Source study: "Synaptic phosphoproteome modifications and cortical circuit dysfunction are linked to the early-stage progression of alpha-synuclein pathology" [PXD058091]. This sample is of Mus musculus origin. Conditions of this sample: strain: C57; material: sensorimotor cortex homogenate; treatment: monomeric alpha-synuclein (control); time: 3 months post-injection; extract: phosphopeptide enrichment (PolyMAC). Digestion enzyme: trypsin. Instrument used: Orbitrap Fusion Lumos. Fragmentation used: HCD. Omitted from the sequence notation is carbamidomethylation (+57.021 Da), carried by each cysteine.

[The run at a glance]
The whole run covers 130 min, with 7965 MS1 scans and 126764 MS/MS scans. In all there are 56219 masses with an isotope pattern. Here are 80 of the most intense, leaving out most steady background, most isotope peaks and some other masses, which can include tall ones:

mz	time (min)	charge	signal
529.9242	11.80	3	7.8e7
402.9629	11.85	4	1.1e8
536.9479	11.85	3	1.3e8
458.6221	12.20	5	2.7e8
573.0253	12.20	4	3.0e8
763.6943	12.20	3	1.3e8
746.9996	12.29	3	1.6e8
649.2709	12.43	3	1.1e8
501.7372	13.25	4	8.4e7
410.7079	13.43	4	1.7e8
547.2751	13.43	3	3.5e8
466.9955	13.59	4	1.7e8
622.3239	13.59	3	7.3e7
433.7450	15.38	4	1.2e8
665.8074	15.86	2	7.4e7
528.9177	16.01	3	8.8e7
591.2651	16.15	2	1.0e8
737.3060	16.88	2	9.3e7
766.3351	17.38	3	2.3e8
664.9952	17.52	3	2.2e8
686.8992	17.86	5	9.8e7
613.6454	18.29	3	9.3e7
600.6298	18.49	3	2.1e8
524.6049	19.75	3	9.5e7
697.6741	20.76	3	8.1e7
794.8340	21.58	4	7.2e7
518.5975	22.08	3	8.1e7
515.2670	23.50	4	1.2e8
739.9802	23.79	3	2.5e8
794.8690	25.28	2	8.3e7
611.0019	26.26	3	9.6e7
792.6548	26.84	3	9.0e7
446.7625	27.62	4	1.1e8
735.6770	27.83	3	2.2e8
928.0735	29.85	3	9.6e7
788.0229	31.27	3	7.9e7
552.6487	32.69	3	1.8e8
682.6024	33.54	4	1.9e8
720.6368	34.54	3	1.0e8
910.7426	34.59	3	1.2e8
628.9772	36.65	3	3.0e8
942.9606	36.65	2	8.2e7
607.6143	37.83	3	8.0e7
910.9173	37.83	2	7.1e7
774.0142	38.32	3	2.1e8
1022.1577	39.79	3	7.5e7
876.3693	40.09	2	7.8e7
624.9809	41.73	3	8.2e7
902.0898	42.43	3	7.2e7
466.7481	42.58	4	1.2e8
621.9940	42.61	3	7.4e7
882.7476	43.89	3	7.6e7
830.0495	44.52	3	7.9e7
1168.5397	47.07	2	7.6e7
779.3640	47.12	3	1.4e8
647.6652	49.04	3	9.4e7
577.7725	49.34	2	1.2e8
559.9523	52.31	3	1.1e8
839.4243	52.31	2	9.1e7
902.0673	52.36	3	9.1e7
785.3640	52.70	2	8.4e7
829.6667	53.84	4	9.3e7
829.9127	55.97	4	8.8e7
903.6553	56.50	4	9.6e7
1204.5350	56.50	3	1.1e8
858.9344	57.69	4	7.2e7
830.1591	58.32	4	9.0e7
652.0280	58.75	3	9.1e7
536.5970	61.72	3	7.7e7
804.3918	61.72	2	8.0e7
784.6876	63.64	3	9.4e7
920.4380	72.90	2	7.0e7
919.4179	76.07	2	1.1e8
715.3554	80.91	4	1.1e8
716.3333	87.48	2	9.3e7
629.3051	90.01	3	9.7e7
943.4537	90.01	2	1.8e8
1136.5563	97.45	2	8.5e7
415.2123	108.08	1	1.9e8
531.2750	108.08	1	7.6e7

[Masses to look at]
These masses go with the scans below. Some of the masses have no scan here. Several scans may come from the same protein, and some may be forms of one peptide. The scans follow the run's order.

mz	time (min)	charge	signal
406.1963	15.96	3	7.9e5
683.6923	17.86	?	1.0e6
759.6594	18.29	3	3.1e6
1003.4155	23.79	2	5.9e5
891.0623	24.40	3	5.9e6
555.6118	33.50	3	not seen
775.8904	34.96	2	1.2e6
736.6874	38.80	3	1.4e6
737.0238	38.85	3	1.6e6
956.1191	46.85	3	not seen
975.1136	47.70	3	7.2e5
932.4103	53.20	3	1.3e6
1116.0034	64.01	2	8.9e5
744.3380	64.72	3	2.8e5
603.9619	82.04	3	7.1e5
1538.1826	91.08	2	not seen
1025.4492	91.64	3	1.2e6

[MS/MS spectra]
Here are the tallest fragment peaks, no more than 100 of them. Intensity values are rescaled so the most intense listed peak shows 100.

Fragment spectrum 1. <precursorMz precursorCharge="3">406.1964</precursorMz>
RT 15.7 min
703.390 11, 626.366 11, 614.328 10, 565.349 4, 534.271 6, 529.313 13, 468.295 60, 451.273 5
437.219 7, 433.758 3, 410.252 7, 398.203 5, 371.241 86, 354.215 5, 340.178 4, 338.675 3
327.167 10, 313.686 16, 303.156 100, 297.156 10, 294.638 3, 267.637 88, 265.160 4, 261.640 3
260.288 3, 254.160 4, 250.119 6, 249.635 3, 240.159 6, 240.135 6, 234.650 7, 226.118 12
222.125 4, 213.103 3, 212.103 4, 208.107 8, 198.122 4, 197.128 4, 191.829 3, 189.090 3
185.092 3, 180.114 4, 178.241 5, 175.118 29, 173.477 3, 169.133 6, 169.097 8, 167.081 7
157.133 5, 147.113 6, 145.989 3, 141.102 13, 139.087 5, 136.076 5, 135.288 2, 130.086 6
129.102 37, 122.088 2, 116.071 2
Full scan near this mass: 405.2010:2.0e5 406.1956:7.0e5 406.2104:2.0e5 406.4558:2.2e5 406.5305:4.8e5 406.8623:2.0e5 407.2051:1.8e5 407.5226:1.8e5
Proposed peptides:
  APQTSS[+79.9663]PPPVR (65%)
  APQTS[+79.9663]SPPPVR (30%)
Annotated peaks (best match): a2 (141.102), b2 (169.097), y1 (175.118), y4(2+) (234.650), b3 (297.156), internal-PQT (327.167), y3-NH3 (354.215), y3 (371.241), b4 (398.203), y4-NH3 (451.273), y4 (468.295), y5 (565.349)

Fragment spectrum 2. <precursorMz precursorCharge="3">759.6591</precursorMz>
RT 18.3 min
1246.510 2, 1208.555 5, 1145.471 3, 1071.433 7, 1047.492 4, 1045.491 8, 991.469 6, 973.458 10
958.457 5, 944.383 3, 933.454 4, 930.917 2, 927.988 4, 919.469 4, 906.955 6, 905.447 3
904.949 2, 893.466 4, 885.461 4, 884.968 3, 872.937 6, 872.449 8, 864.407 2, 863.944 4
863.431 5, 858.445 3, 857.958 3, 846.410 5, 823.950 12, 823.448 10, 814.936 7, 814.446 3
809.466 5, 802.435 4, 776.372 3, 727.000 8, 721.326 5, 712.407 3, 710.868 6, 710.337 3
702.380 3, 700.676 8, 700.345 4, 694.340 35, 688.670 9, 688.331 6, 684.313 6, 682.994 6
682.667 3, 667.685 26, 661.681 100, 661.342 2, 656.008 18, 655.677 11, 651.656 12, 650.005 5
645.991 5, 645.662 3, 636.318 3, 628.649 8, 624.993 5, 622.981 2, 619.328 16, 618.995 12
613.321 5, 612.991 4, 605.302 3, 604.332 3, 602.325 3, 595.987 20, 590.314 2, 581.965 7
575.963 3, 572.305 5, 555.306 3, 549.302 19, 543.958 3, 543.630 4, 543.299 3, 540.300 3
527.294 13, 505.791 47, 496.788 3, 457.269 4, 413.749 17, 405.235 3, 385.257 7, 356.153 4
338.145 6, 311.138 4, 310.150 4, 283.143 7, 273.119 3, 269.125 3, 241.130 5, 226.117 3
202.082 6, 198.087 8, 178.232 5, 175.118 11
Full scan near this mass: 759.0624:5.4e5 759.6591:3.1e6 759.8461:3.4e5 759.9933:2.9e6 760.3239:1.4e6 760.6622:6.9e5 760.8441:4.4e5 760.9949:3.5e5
Proposed peptides:
  GAS[+79.9663]AS[+79.9663]PQGRQS[+79.9663]PSPSTRPIR (95%)
Annotated peaks: y1 (175.118), b3-H3PO4 (198.087), b4-H3PO4 (269.125), internal-PQG (283.143), y3 (385.257), y7-NH3(2+) (405.235), y7(2+) (413.749), y8(2+) (457.269), y9-H2O(2+) (496.788), y9(2+) (505.791), y10-H3PO4(2+) (540.300), y11-H3PO4(2+) (604.332), y6-NH3 (712.407), prec-H3PO4(3+) (727.000), y7-NH3 (809.466), y15-H3PO4(2+) (823.448), y15-H3PO4(2+)+i (823.950), y15-H2O(2+) (863.431), y15(2+) (872.449), y16-H3PO4(2+) (906.955), y17(2+) (991.469)

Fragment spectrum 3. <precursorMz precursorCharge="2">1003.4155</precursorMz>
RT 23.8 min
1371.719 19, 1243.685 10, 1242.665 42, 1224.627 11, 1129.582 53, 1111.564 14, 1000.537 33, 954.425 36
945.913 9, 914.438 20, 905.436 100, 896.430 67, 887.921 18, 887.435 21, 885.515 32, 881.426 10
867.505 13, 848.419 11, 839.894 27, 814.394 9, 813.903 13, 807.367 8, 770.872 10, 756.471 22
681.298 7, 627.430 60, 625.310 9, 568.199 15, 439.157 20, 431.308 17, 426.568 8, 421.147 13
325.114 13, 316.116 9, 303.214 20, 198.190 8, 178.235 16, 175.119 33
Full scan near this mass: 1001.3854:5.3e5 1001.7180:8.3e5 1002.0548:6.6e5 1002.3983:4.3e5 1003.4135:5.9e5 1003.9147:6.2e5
Proposed peptides:
  GGS[+79.9663]S[+79.9663]GEELEDEEPVKKR (99%)
Annotated peaks: y1 (175.119), y2 (303.214), internal-GEE (316.116), y3 (431.308), y5 (627.430), y6 (756.471), y13-NH3(2+) (770.872), y14-H3PO4(2+) (813.903), y7-H2O (867.505), y7 (885.515), prec-H3PO4(2+) (954.425), y8 (1000.537), y9-H2O (1111.564), y9 (1129.582), y10 (1242.665), y11 (1371.719)

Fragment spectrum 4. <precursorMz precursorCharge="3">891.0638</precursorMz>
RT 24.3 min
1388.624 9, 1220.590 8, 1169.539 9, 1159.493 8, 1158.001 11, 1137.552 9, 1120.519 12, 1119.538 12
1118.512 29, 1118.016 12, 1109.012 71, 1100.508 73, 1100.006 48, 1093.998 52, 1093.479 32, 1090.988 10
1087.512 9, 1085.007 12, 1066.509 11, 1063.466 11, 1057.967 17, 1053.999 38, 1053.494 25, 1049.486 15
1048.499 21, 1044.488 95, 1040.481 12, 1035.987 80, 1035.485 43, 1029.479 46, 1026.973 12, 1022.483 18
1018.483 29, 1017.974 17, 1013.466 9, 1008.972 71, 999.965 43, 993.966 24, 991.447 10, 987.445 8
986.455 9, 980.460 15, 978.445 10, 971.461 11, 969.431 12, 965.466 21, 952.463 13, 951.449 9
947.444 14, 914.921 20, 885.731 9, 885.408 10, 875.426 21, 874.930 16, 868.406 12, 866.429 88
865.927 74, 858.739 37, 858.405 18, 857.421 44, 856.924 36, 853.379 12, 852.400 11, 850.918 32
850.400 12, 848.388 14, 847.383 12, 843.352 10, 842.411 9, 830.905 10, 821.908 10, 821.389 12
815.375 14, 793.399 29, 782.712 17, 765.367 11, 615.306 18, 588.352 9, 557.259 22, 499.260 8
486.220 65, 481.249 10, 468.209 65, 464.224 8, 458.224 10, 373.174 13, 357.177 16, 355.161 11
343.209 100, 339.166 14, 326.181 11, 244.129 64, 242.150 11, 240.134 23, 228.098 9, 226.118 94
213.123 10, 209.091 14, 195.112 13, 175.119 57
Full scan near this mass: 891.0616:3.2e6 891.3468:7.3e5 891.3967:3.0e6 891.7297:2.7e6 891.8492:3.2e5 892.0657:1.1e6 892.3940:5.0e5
Proposed peptides:
  [+42.0106]-ADKEAGGGDAGPRETAPTSTYSS[+79.9663]PAR (40%)
  [+42.0106]-ADKEAGGGDAGPRET[+79.9663]APTSTYSSPAR (35%)
  [+42.0106]-ADKEAGGGDAGPRETAPTSTYS[+79.9663]SPAR (10%)
Annotated peaks (best match): y1 (175.119), internal-AGP (226.118), y3-NH3 (326.181), b3-H2O (339.166), y3 (343.209), internal-DKE-H2O (355.161), b3 (357.177), internal-DKE (373.174), a4 (458.224), b4-H2O (468.209), b4 (486.220), y5-H3PO4 (499.260), b5 (557.259), b9 (843.352), y8-H3PO4 (850.400), y25(3+) (853.379), prec-H3PO4(3+) (858.405), prec-H3PO4(3+)+i (858.739), y17-H3PO4(2+) (865.927), y17-H3PO4(2+)+i (866.429), y17(2+) (914.921), b20-H2O(2+) (947.444), y9-H3PO4 (951.449), y20-H3PO4(2+) (980.460), y21-H3PO4(2+) (1008.972), y22-H3PO4(2+) (1044.488), y10-H3PO4 (1048.499), y21(2+) (1057.967), y22(2+) (1093.479), y23-H3PO4(2+) (1109.012), y11-H3PO4 (1119.538), y23(2+) (1158.001), y12-H3PO4 (1220.590)

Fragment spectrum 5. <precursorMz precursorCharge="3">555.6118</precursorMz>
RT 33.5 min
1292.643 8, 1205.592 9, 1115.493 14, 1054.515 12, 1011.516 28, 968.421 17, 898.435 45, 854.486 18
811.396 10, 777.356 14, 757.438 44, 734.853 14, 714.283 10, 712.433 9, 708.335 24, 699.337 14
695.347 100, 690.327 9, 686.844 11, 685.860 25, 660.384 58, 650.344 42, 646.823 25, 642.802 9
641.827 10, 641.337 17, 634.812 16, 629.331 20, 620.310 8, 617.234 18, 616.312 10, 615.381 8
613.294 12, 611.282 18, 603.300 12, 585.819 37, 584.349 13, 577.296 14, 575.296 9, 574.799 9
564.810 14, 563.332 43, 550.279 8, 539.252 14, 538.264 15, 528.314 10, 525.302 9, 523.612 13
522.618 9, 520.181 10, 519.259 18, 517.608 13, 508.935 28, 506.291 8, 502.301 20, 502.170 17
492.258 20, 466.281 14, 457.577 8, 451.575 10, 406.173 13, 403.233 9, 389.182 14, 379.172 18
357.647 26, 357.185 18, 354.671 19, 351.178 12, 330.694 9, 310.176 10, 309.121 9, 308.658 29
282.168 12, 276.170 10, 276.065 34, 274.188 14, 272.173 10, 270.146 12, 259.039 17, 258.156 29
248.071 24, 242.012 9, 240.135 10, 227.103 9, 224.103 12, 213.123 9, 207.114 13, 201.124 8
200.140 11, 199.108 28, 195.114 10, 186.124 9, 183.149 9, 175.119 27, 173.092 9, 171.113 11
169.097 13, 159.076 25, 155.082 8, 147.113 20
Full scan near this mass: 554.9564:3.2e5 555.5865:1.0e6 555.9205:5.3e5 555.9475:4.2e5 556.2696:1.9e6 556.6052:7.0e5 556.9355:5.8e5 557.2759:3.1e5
Proposed peptides:
  S[+79.9663]PSPAPPPPPPPPPPR (75%)
  SPS[+79.9663]PAPPPPPPPPPPR (25%)
Annotated peaks (best match): y1 (175.119), y2 (272.173), y5(2+) (282.168), y6(2+) (330.694), y4 (466.281), b5-H2O (502.170), b6-H3PO4 (519.259), b5 (520.181), y5 (563.332), y11-NH3(2+) (564.810), b7-H3PO4 (616.312), b6 (617.234), y6 (660.384), b7 (714.283), y7 (757.438), y8 (854.486)

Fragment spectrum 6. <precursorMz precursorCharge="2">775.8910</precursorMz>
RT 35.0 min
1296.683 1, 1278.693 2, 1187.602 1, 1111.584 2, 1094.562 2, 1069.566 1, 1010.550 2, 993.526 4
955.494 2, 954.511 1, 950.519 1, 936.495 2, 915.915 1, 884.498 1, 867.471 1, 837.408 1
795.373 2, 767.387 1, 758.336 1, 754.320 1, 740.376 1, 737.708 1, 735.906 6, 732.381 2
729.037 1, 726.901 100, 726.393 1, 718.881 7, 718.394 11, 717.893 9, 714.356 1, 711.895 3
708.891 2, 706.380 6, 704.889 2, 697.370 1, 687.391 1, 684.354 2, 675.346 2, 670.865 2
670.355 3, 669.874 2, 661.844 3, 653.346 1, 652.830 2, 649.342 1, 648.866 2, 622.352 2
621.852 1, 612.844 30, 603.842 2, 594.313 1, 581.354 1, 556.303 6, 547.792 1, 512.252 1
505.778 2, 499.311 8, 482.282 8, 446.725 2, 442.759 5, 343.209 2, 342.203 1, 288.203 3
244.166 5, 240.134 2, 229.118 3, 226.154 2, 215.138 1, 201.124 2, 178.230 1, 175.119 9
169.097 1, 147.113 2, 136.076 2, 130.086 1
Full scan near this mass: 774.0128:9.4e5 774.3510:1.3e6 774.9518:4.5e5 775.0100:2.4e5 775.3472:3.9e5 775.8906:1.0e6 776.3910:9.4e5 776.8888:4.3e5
Proposed peptides:
  LDLTGS[+79.9663]GGTAVPARR (80%)
  LDLT[+79.9663]GSGGTAVPARR (20%)
Annotated peaks (best match): internal-PA (169.097), y1 (175.119), a2 (201.124), internal-LT (215.138), b2 (229.118), b3 (342.203), y9(2+) (442.759), y4-NH3 (482.282), y4 (499.311), y11-H3PO4(2+) (505.778), y12-H3PO4(2+) (556.303), y5-NH3 (581.354), y13-H3PO4(2+) (612.844), y13-H2O(2+) (652.830), y14-H3PO4(2+) (670.355), prec-H3PO4(2+) (726.901), y9-NH3 (867.471), y9 (884.498), y11-H3PO4 (1010.550), b14-H3PO4 (1278.693)

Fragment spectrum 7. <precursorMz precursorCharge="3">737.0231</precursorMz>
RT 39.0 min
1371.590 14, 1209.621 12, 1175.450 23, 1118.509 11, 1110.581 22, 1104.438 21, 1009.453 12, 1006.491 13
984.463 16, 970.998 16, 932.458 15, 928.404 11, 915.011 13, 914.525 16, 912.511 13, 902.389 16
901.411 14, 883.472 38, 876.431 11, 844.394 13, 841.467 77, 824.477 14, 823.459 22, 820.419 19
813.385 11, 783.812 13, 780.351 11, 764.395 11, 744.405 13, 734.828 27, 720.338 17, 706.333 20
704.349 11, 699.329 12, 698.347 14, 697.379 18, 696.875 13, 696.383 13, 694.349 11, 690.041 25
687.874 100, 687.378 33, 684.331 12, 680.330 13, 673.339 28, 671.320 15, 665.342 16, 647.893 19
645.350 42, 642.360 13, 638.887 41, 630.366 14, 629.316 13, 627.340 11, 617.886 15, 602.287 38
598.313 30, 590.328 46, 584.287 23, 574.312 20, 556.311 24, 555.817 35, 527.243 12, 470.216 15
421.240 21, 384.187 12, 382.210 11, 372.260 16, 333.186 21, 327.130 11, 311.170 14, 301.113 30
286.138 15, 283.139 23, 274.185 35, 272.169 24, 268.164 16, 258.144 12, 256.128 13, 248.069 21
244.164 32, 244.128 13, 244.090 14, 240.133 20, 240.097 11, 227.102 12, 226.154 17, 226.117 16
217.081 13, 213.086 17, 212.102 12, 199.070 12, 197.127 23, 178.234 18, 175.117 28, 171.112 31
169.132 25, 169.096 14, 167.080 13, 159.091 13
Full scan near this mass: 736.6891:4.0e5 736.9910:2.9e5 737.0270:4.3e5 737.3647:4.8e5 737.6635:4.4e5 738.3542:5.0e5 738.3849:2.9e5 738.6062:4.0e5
Proposed peptides:
  VADGQISTEVS[+79.9663]EAPVASDKPK isolated at M+1 (90%)
  VADGQIS[+79.9663]TEVSEAPVASDKPK isolated at M+1 (5%)
Annotated peaks (best match): b2 (171.112), y2-H2O (226.154), y2 (244.164), a3 (258.144), b3 (286.138), y3 (372.260), y8(2+) (421.240), y5-H2O (556.311), y5 (574.312), y6-H2O (627.340), y6 (645.350), b7 (671.320), y16-H3PO4(2+) (820.419), y8-H2O (823.459), y8 (841.467), b9 (901.411), y9 (912.511), y11-H3PO4 (1110.581), y12-H3PO4 (1209.621)

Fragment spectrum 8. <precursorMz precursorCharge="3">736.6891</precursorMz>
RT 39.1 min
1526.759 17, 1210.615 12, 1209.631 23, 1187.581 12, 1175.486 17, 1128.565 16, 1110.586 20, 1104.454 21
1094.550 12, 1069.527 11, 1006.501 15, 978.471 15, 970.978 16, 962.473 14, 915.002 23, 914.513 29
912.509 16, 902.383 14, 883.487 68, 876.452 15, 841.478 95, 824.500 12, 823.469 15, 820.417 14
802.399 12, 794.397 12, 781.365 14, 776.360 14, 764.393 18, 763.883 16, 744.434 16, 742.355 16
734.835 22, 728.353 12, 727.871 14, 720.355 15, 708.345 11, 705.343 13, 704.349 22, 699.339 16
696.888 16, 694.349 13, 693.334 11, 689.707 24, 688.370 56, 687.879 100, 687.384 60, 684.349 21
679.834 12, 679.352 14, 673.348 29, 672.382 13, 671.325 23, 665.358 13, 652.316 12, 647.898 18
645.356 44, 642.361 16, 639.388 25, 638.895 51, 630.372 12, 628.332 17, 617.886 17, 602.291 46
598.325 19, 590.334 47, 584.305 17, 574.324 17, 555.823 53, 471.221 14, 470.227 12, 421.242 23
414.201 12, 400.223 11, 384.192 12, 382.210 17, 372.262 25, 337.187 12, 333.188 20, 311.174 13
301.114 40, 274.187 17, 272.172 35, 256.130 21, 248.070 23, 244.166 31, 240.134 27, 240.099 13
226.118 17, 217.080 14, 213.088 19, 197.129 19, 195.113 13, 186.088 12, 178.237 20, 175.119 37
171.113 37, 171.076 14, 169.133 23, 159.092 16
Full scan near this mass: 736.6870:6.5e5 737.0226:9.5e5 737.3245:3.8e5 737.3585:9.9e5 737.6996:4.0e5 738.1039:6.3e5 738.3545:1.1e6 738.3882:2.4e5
Proposed peptides:
  VADGQISTEVS[+79.9663]EAPVASDKPK (90%)
  VADGQIS[+79.9663]TEVSEAPVASDKPK (5%)
Annotated peaks (best match): b2 (171.113), y2 (244.166), internal-DGQ (301.114), y3 (372.262), internal-DGQI (414.201), y8(2+) (421.242), internal-PVASD (470.227), b5 (471.221), y5 (574.324), b6 (584.305), y6-NH3 (628.332), y6 (645.356), y7 (744.434), y15-H3PO4(2+) (763.883), y8-H2O (823.469), y8 (841.478), y9 (912.509), b11-H3PO4 (1069.527), y11-H3PO4 (1110.586), y15-H3PO4 (1526.759)

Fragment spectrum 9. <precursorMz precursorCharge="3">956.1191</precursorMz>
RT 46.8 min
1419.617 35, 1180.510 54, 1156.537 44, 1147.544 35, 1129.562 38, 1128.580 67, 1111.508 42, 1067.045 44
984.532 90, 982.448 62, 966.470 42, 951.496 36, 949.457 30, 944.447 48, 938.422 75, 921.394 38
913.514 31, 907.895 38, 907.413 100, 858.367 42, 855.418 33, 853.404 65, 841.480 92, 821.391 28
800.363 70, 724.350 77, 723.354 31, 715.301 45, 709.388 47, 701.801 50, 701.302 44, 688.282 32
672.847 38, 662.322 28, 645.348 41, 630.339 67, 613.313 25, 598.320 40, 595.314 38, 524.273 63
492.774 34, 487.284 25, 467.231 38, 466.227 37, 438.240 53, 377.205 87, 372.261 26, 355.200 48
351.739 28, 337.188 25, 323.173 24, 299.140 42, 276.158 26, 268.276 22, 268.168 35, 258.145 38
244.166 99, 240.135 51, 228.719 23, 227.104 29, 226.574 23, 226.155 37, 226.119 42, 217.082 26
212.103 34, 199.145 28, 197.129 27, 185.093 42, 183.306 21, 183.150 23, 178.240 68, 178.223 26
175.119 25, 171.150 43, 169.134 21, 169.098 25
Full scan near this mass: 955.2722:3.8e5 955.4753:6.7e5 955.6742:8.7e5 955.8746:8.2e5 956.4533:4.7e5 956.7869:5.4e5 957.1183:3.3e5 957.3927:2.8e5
Proposed peptides:
  [+42.0106]-ATDNSKVADGQIS[+79.9663]TEVSEAPVASDKPK (30%)
  [+42.0106]-ATDNSKVADGQIST[+79.9663]EVSEAPVASDKPK (25%)
  [+42.0106]-ATDNS[+79.9663]KVADGQISTEVSEAPVASDKPK (15%)
  [+42.0106]-ATDNSKVADGQISTEVS[+79.9663]EAPVASDKPK (10%)
Annotated peaks (best match): y2-H2O (226.155), y2 (244.166), y3 (372.261), y4 (487.284), y6 (645.348), y8 (841.480), b9 (944.447), b21(2+) (1111.508), y11 (1128.580)

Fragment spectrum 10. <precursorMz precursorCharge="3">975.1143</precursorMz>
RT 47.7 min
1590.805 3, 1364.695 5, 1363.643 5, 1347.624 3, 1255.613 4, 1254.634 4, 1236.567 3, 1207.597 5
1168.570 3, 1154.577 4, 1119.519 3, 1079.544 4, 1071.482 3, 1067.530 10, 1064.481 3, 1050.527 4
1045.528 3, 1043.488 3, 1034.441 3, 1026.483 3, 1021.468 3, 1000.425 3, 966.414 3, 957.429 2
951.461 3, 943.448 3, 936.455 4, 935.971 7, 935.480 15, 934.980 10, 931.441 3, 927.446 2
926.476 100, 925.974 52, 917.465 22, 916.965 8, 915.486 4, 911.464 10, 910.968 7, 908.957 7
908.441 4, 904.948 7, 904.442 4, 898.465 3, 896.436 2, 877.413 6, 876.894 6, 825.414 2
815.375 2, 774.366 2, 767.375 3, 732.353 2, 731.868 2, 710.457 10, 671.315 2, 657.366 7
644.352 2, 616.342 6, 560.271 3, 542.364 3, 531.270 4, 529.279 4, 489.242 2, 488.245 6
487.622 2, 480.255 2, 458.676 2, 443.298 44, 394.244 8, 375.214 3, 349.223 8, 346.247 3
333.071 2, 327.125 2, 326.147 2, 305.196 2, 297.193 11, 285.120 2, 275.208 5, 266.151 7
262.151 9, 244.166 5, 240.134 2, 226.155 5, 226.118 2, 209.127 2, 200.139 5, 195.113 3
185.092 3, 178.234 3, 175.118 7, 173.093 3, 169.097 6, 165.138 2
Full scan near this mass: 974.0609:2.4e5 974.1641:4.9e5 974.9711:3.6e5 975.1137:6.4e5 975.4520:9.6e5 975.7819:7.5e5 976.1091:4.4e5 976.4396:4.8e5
Proposed peptides:
  KPPAPPS[+79.9663]PVQSQS[+79.9663]PSTNWS[+79.9663]PAVPAKK (60%)
  KPPAPPS[+79.9663]PVQS[+79.9663]QSPSTNWS[+79.9663]PAVPAKK (20%)
Annotated peaks (best match): b2-NH3 (209.127), b2 (226.155), y2 (275.208), b3-H2O (305.196), y3 (346.247), b4 (394.244), y4 (443.298), b10-H2O(2+) (531.270), y5 (542.364), b7-H3PO4 (657.366), y7 (710.457), y13(2+) (731.868), b15-H3PO4(2+) (774.366), b9 (951.461), y9-H2O (1045.528), b10 (1079.544), y20-H3PO4(2+) (1119.519), y12-H2O (1347.624), b13-H3PO4 (1363.643)

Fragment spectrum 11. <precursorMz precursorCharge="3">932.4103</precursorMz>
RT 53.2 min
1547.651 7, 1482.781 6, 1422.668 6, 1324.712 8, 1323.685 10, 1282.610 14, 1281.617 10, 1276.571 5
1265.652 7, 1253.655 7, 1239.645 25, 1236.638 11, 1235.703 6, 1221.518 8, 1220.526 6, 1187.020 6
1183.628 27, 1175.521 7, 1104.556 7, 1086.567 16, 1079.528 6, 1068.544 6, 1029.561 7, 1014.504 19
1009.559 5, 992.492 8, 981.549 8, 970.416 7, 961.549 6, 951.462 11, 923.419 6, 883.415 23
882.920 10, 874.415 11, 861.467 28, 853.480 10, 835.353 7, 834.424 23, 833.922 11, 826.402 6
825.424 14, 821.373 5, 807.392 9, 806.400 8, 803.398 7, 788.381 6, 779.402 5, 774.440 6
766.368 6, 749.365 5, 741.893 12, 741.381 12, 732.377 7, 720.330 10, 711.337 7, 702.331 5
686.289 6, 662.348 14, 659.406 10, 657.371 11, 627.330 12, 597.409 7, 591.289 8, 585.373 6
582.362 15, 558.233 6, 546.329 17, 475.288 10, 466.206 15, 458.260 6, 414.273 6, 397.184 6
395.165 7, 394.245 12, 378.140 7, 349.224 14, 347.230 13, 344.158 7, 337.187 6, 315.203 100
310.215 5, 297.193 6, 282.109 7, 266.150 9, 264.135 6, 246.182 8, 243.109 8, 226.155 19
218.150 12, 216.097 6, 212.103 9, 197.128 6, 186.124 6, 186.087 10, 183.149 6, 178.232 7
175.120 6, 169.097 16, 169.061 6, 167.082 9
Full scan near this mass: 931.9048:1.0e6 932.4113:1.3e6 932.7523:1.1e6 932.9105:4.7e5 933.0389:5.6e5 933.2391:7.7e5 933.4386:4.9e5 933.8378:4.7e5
Proposed peptides:
  KPPAPPS[+79.9663]PVQSQS[+79.9663]PSTNWS[+79.9663]PAVPAK (65%)
  KPPAPPS[+79.9663]PVQS[+79.9663]QSPSTNWS[+79.9663]PAVPAK (15%)
Annotated peaks (best match): y2 (218.150), b2 (226.155), internal-PPA (266.150), y3-H2O (297.193), y3 (315.203), internal-QSQ (344.158), b4 (394.245), y4 (414.273), internal-PPS[+79.9663]PV (558.233), y6 (582.362), b7-H3PO4 (657.371), internal-PPS[+79.9663]PVQ (686.289), y7 (749.365), b10-H3PO4 (981.549), b10 (1079.528), y11-NH3 (1220.526), y12-H3PO4 (1236.638)

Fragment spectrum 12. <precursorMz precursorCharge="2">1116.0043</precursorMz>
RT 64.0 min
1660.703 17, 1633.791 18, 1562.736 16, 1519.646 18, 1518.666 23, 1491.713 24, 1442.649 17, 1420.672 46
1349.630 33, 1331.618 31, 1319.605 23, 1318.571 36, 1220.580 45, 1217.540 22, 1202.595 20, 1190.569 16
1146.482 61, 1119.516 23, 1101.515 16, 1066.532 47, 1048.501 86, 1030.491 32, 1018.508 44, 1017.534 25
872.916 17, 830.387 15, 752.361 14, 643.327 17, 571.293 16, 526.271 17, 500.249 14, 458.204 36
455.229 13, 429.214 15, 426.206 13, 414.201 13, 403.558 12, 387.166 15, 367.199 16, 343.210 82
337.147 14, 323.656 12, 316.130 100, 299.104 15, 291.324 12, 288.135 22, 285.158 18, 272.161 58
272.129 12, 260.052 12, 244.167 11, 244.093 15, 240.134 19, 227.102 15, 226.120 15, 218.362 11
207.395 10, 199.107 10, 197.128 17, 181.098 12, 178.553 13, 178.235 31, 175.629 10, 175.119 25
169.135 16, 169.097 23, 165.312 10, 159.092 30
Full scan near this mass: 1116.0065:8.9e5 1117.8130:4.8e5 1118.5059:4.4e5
Proposed peptides:
  WEIAAAAAETAPTSTYSS[+79.9663]PAR (85%)
  WEIAAAAAETAPTSTYS[+79.9663]SPAR (5%)
Annotated peaks (best match): immonium W (159.092), internal-AP (169.097), y1 (175.119), internal-PT-H2O (181.098), internal-PT (199.107), internal-AAAA (285.158), a2 (288.135), b2 (316.130), y3 (343.210), b3 (429.214), b4 (500.249), b5 (571.293), y10-H3PO4 (1048.501), y10 (1146.482), y11 (1217.540), y12-H3PO4 (1220.580), y12 (1318.571), y13-H3PO4 (1349.630), y14-H3PO4 (1420.672), y15-H3PO4 (1491.713), y14 (1518.666), y16-H3PO4 (1562.736), y17-H3PO4 (1633.791), y16 (1660.703)

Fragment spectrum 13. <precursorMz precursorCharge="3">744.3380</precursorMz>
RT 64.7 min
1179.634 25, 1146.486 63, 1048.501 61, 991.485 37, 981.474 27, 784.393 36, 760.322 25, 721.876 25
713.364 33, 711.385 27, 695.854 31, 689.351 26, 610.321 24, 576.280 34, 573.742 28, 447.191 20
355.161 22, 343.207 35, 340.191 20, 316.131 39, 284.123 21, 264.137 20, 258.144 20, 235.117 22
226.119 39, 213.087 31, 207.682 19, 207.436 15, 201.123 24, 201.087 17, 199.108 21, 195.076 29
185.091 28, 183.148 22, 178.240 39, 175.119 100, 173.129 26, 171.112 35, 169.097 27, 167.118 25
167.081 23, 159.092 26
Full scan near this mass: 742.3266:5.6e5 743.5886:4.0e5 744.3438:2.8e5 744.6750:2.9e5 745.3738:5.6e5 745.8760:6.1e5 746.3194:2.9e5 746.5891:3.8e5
Same neutral mass as scan 12, at another charge. Shared peaks include that scan's b2, y1, y3 and y10.
Proposed peptides:
  WEIAAAAAETAPTSTYSS[+79.9663]PAR (65%)
  WEIAAAAAETAPTSTYS[+79.9663]SPAR (15%)
Annotated peaks (best match): immonium W (159.092), y1 (175.119), b2 (316.131), y3 (343.207), y10(2+) (573.742), b7 (713.364), b8 (784.393), y10-H3PO4 (1048.501), y10 (1146.486)

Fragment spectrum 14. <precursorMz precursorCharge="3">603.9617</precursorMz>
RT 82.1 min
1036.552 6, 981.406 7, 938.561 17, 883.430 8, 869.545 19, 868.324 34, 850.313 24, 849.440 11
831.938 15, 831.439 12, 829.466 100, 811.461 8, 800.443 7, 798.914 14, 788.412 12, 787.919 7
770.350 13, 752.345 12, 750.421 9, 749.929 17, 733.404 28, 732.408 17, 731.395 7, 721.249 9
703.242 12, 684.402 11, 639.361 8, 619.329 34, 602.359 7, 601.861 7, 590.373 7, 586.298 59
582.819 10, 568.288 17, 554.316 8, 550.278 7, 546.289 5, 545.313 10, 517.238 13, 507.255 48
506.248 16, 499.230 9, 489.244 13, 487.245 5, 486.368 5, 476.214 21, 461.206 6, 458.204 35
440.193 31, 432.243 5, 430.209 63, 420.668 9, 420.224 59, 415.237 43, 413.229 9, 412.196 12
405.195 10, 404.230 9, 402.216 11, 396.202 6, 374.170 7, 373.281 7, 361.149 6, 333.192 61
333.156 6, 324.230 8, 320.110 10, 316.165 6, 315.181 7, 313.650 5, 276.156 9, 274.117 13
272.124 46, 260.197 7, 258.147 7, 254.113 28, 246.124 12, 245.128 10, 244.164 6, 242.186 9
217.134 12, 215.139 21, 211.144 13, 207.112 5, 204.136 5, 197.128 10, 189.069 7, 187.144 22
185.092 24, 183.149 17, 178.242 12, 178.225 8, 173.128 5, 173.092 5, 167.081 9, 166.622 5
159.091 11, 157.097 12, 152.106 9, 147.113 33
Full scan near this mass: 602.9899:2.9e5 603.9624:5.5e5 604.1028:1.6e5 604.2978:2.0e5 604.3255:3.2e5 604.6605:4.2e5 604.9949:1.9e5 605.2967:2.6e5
Proposed peptides:
  LSHS[+79.9663]DTFIPLLTEEK (65%)
  LS[+79.9663]HSDTFIPLLTEEK (35%)
Annotated peaks (best match): y1 (147.113), a2 (173.128), y2-H2O (258.147), y2 (276.156), internal-IPL (324.230), y3 (405.195), y7(2+) (415.237), y4 (506.248), y9(2+) (545.313), internal-PLLTE (554.316), y5 (619.329), b6-H2O (703.242), b6 (721.249), y6 (732.408), b7-H3PO4 (770.350), y7-H2O (811.461), y7 (829.466), b7-H2O (850.313), b7 (868.324), b8-H3PO4 (883.430), b8 (981.406)

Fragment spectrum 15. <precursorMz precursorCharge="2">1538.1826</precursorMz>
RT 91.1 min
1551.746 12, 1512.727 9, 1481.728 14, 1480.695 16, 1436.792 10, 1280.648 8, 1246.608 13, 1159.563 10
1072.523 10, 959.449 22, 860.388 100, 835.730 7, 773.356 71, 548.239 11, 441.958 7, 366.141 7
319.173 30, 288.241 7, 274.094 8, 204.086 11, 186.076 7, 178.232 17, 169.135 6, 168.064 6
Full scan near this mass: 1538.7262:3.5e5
Proposed peptides:
  IYIDS[+79.9663]PTNTS[+79.9663]ISAASFSSLVSPQGGDGSR isolated at M+1 (20%)
  IYIDS[+79.9663]PTNTSIS[+79.9663]AASFSSLVSPQGGDGSR isolated at M+1 (15%)
  IYIDS[+79.9663]PTNT[+79.9663]SISAASFSSLVSPQGGDGSR isolated at M+1 (10%)
  IYIDS[+79.9663]PT[+79.9663]NTSISAASFSSLVSPQGGDGSR isolated at M+1 (10%)
Annotated peaks (best match): y3 (319.173), y6 (548.239), y8 (773.356), y9 (860.388), y10 (959.449), y11 (1072.523), y12 (1159.563), y13 (1246.608), y15 (1480.695), y16 (1551.746)

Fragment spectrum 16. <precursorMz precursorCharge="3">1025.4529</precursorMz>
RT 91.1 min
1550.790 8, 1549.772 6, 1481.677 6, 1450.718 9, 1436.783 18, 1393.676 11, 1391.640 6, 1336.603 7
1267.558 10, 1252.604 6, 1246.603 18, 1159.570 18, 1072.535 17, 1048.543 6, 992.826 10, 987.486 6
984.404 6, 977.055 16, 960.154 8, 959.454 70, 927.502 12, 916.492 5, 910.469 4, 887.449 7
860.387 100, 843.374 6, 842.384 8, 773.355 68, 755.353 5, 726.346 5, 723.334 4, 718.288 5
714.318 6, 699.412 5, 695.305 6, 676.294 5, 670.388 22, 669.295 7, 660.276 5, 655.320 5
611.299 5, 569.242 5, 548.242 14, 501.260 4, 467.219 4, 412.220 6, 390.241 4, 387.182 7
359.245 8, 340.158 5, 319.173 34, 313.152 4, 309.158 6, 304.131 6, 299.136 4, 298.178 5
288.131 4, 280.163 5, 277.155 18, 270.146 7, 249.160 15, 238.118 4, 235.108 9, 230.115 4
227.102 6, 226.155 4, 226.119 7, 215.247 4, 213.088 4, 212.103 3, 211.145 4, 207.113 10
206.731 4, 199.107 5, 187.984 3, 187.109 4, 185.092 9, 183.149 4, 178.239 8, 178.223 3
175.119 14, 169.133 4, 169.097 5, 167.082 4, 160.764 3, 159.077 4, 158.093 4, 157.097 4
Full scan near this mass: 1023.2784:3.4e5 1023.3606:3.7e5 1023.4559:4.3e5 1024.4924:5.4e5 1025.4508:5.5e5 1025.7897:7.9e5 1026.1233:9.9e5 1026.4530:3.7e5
Proposed peptides:
  IYIDS[+79.9663]PTNTS[+79.9663]ISAASFSSLVSPQGGDGSR (35%)
  IYIDS[+79.9663]PTNTSISAAS[+79.9663]FSSLVSPQGGDGSR (30%)
  IYIDS[+79.9663]PTNTSIS[+79.9663]AASFSSLVSPQGGDGSR (20%)
Annotated peaks (best match): internal-SP-CO (157.097), y1-NH3 (158.093), internal-SA (159.077), internal-SP-H2O (167.082), internal-VS-H2O (169.097), y1 (175.119), internal-SP (185.092), internal-VS (187.109), internal-PT (199.107), internal-SF-CO (207.113), internal-SAA-H2O (212.103), internal-PQ (226.119), internal-SAA (230.115), internal-SF (235.108), a2 (249.160), b2 (277.155), internal-PTN (313.152), y3 (319.173), y8(2+) (387.182), b3 (390.241), internal-VSPQ (412.220), y6 (548.242), y8 (773.355), y9-H2O (842.384), y9 (860.387), y10 (959.454), b8 (984.404), b9-H3PO4 (987.486), y11 (1072.535), y12 (1159.570), y13 (1246.603), b11-H3PO4 (1267.558), y14 (1393.676)

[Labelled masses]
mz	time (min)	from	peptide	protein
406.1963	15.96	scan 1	APQTSS[+79.9663]PPPVR (site uncertain)	Srrm1
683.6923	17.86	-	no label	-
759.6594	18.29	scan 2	GAS[+79.9663]AS[+79.9663]PQGRQS[+79.9663]PSPSTRPIR	Srrm1
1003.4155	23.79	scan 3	GGS[+79.9663]S[+79.9663]GEELEDEEPVKKR	Hdgfl2
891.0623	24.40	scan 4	[+42.0106]-ADKEAGGGDAGPRETAPTSTYSS[+79.9663]PAR (site uncertain)	Hspa12a
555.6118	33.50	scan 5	S[+79.9663]PSPAPPPPPPPPPPR (site uncertain)	Srrm1
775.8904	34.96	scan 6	LDLTGS[+79.9663]GGTAVPARR (site uncertain)	Hspa12a
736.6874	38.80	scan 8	VADGQISTEVS[+79.9663]EAPVASDKPK (site uncertain)	Slc6a1
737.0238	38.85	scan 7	VADGQISTEVS[+79.9663]EAPVASDKPK isolated at M+1 (site uncertain)	Slc6a1
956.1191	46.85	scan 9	[+42.0106]-ATDNSKVADGQIS[+79.9663]TEVSEAPVASDKPK (only a guess)	Slc6a1, if the peptide is right
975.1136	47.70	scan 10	KPPAPPS[+79.9663]PVQSQS[+79.9663]PSTNWS[+79.9663]PAVPAKK (uncertain)	Srrm1, if the peptide is right
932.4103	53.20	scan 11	KPPAPPS[+79.9663]PVQSQS[+79.9663]PSTNWS[+79.9663]PAVPAK (uncertain)	Srrm1, if the peptide is right
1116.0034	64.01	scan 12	WEIAAAAAETAPTSTYSS[+79.9663]PAR (site uncertain)	a variant or close relative of Hspa12a
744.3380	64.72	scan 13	WEIAAAAAETAPTSTYSS[+79.9663]PAR (uncertain)	a variant or close relative of Hspa12a, if the peptide is right
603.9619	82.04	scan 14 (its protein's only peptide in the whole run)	LSHS[+79.9663]DTFIPLLTEEK (site uncertain)	Kcnf1 (rests on one peptide)
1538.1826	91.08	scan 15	IYIDS[+79.9663]PTNTS[+79.9663]ISAASFSSLVSPQGGDGSR isolated at M+1 (only a guess)	Smpd3, if the peptide is right
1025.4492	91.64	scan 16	IYIDS[+79.9663]PTNTS[+79.9663]ISAASFSSLVSPQGGDGSR (site uncertain)	Smpd3

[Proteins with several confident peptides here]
- Scans 1, 2 and 5: 3 peptides of Serine/arginine repetitive matrix protein 1 (Srrm1, Q52KI8). These scans cover residues 572-587, 709-719 and 721-740 of its 946 residues. Scans 10 and 11 may belong here too.
- Scans 4, 6 and 12: 3 peptides of Heat shock 70 kDa protein 12A (Hspa12a, Q8K0U4) or of its close relatives. Scan 13 may belong here too.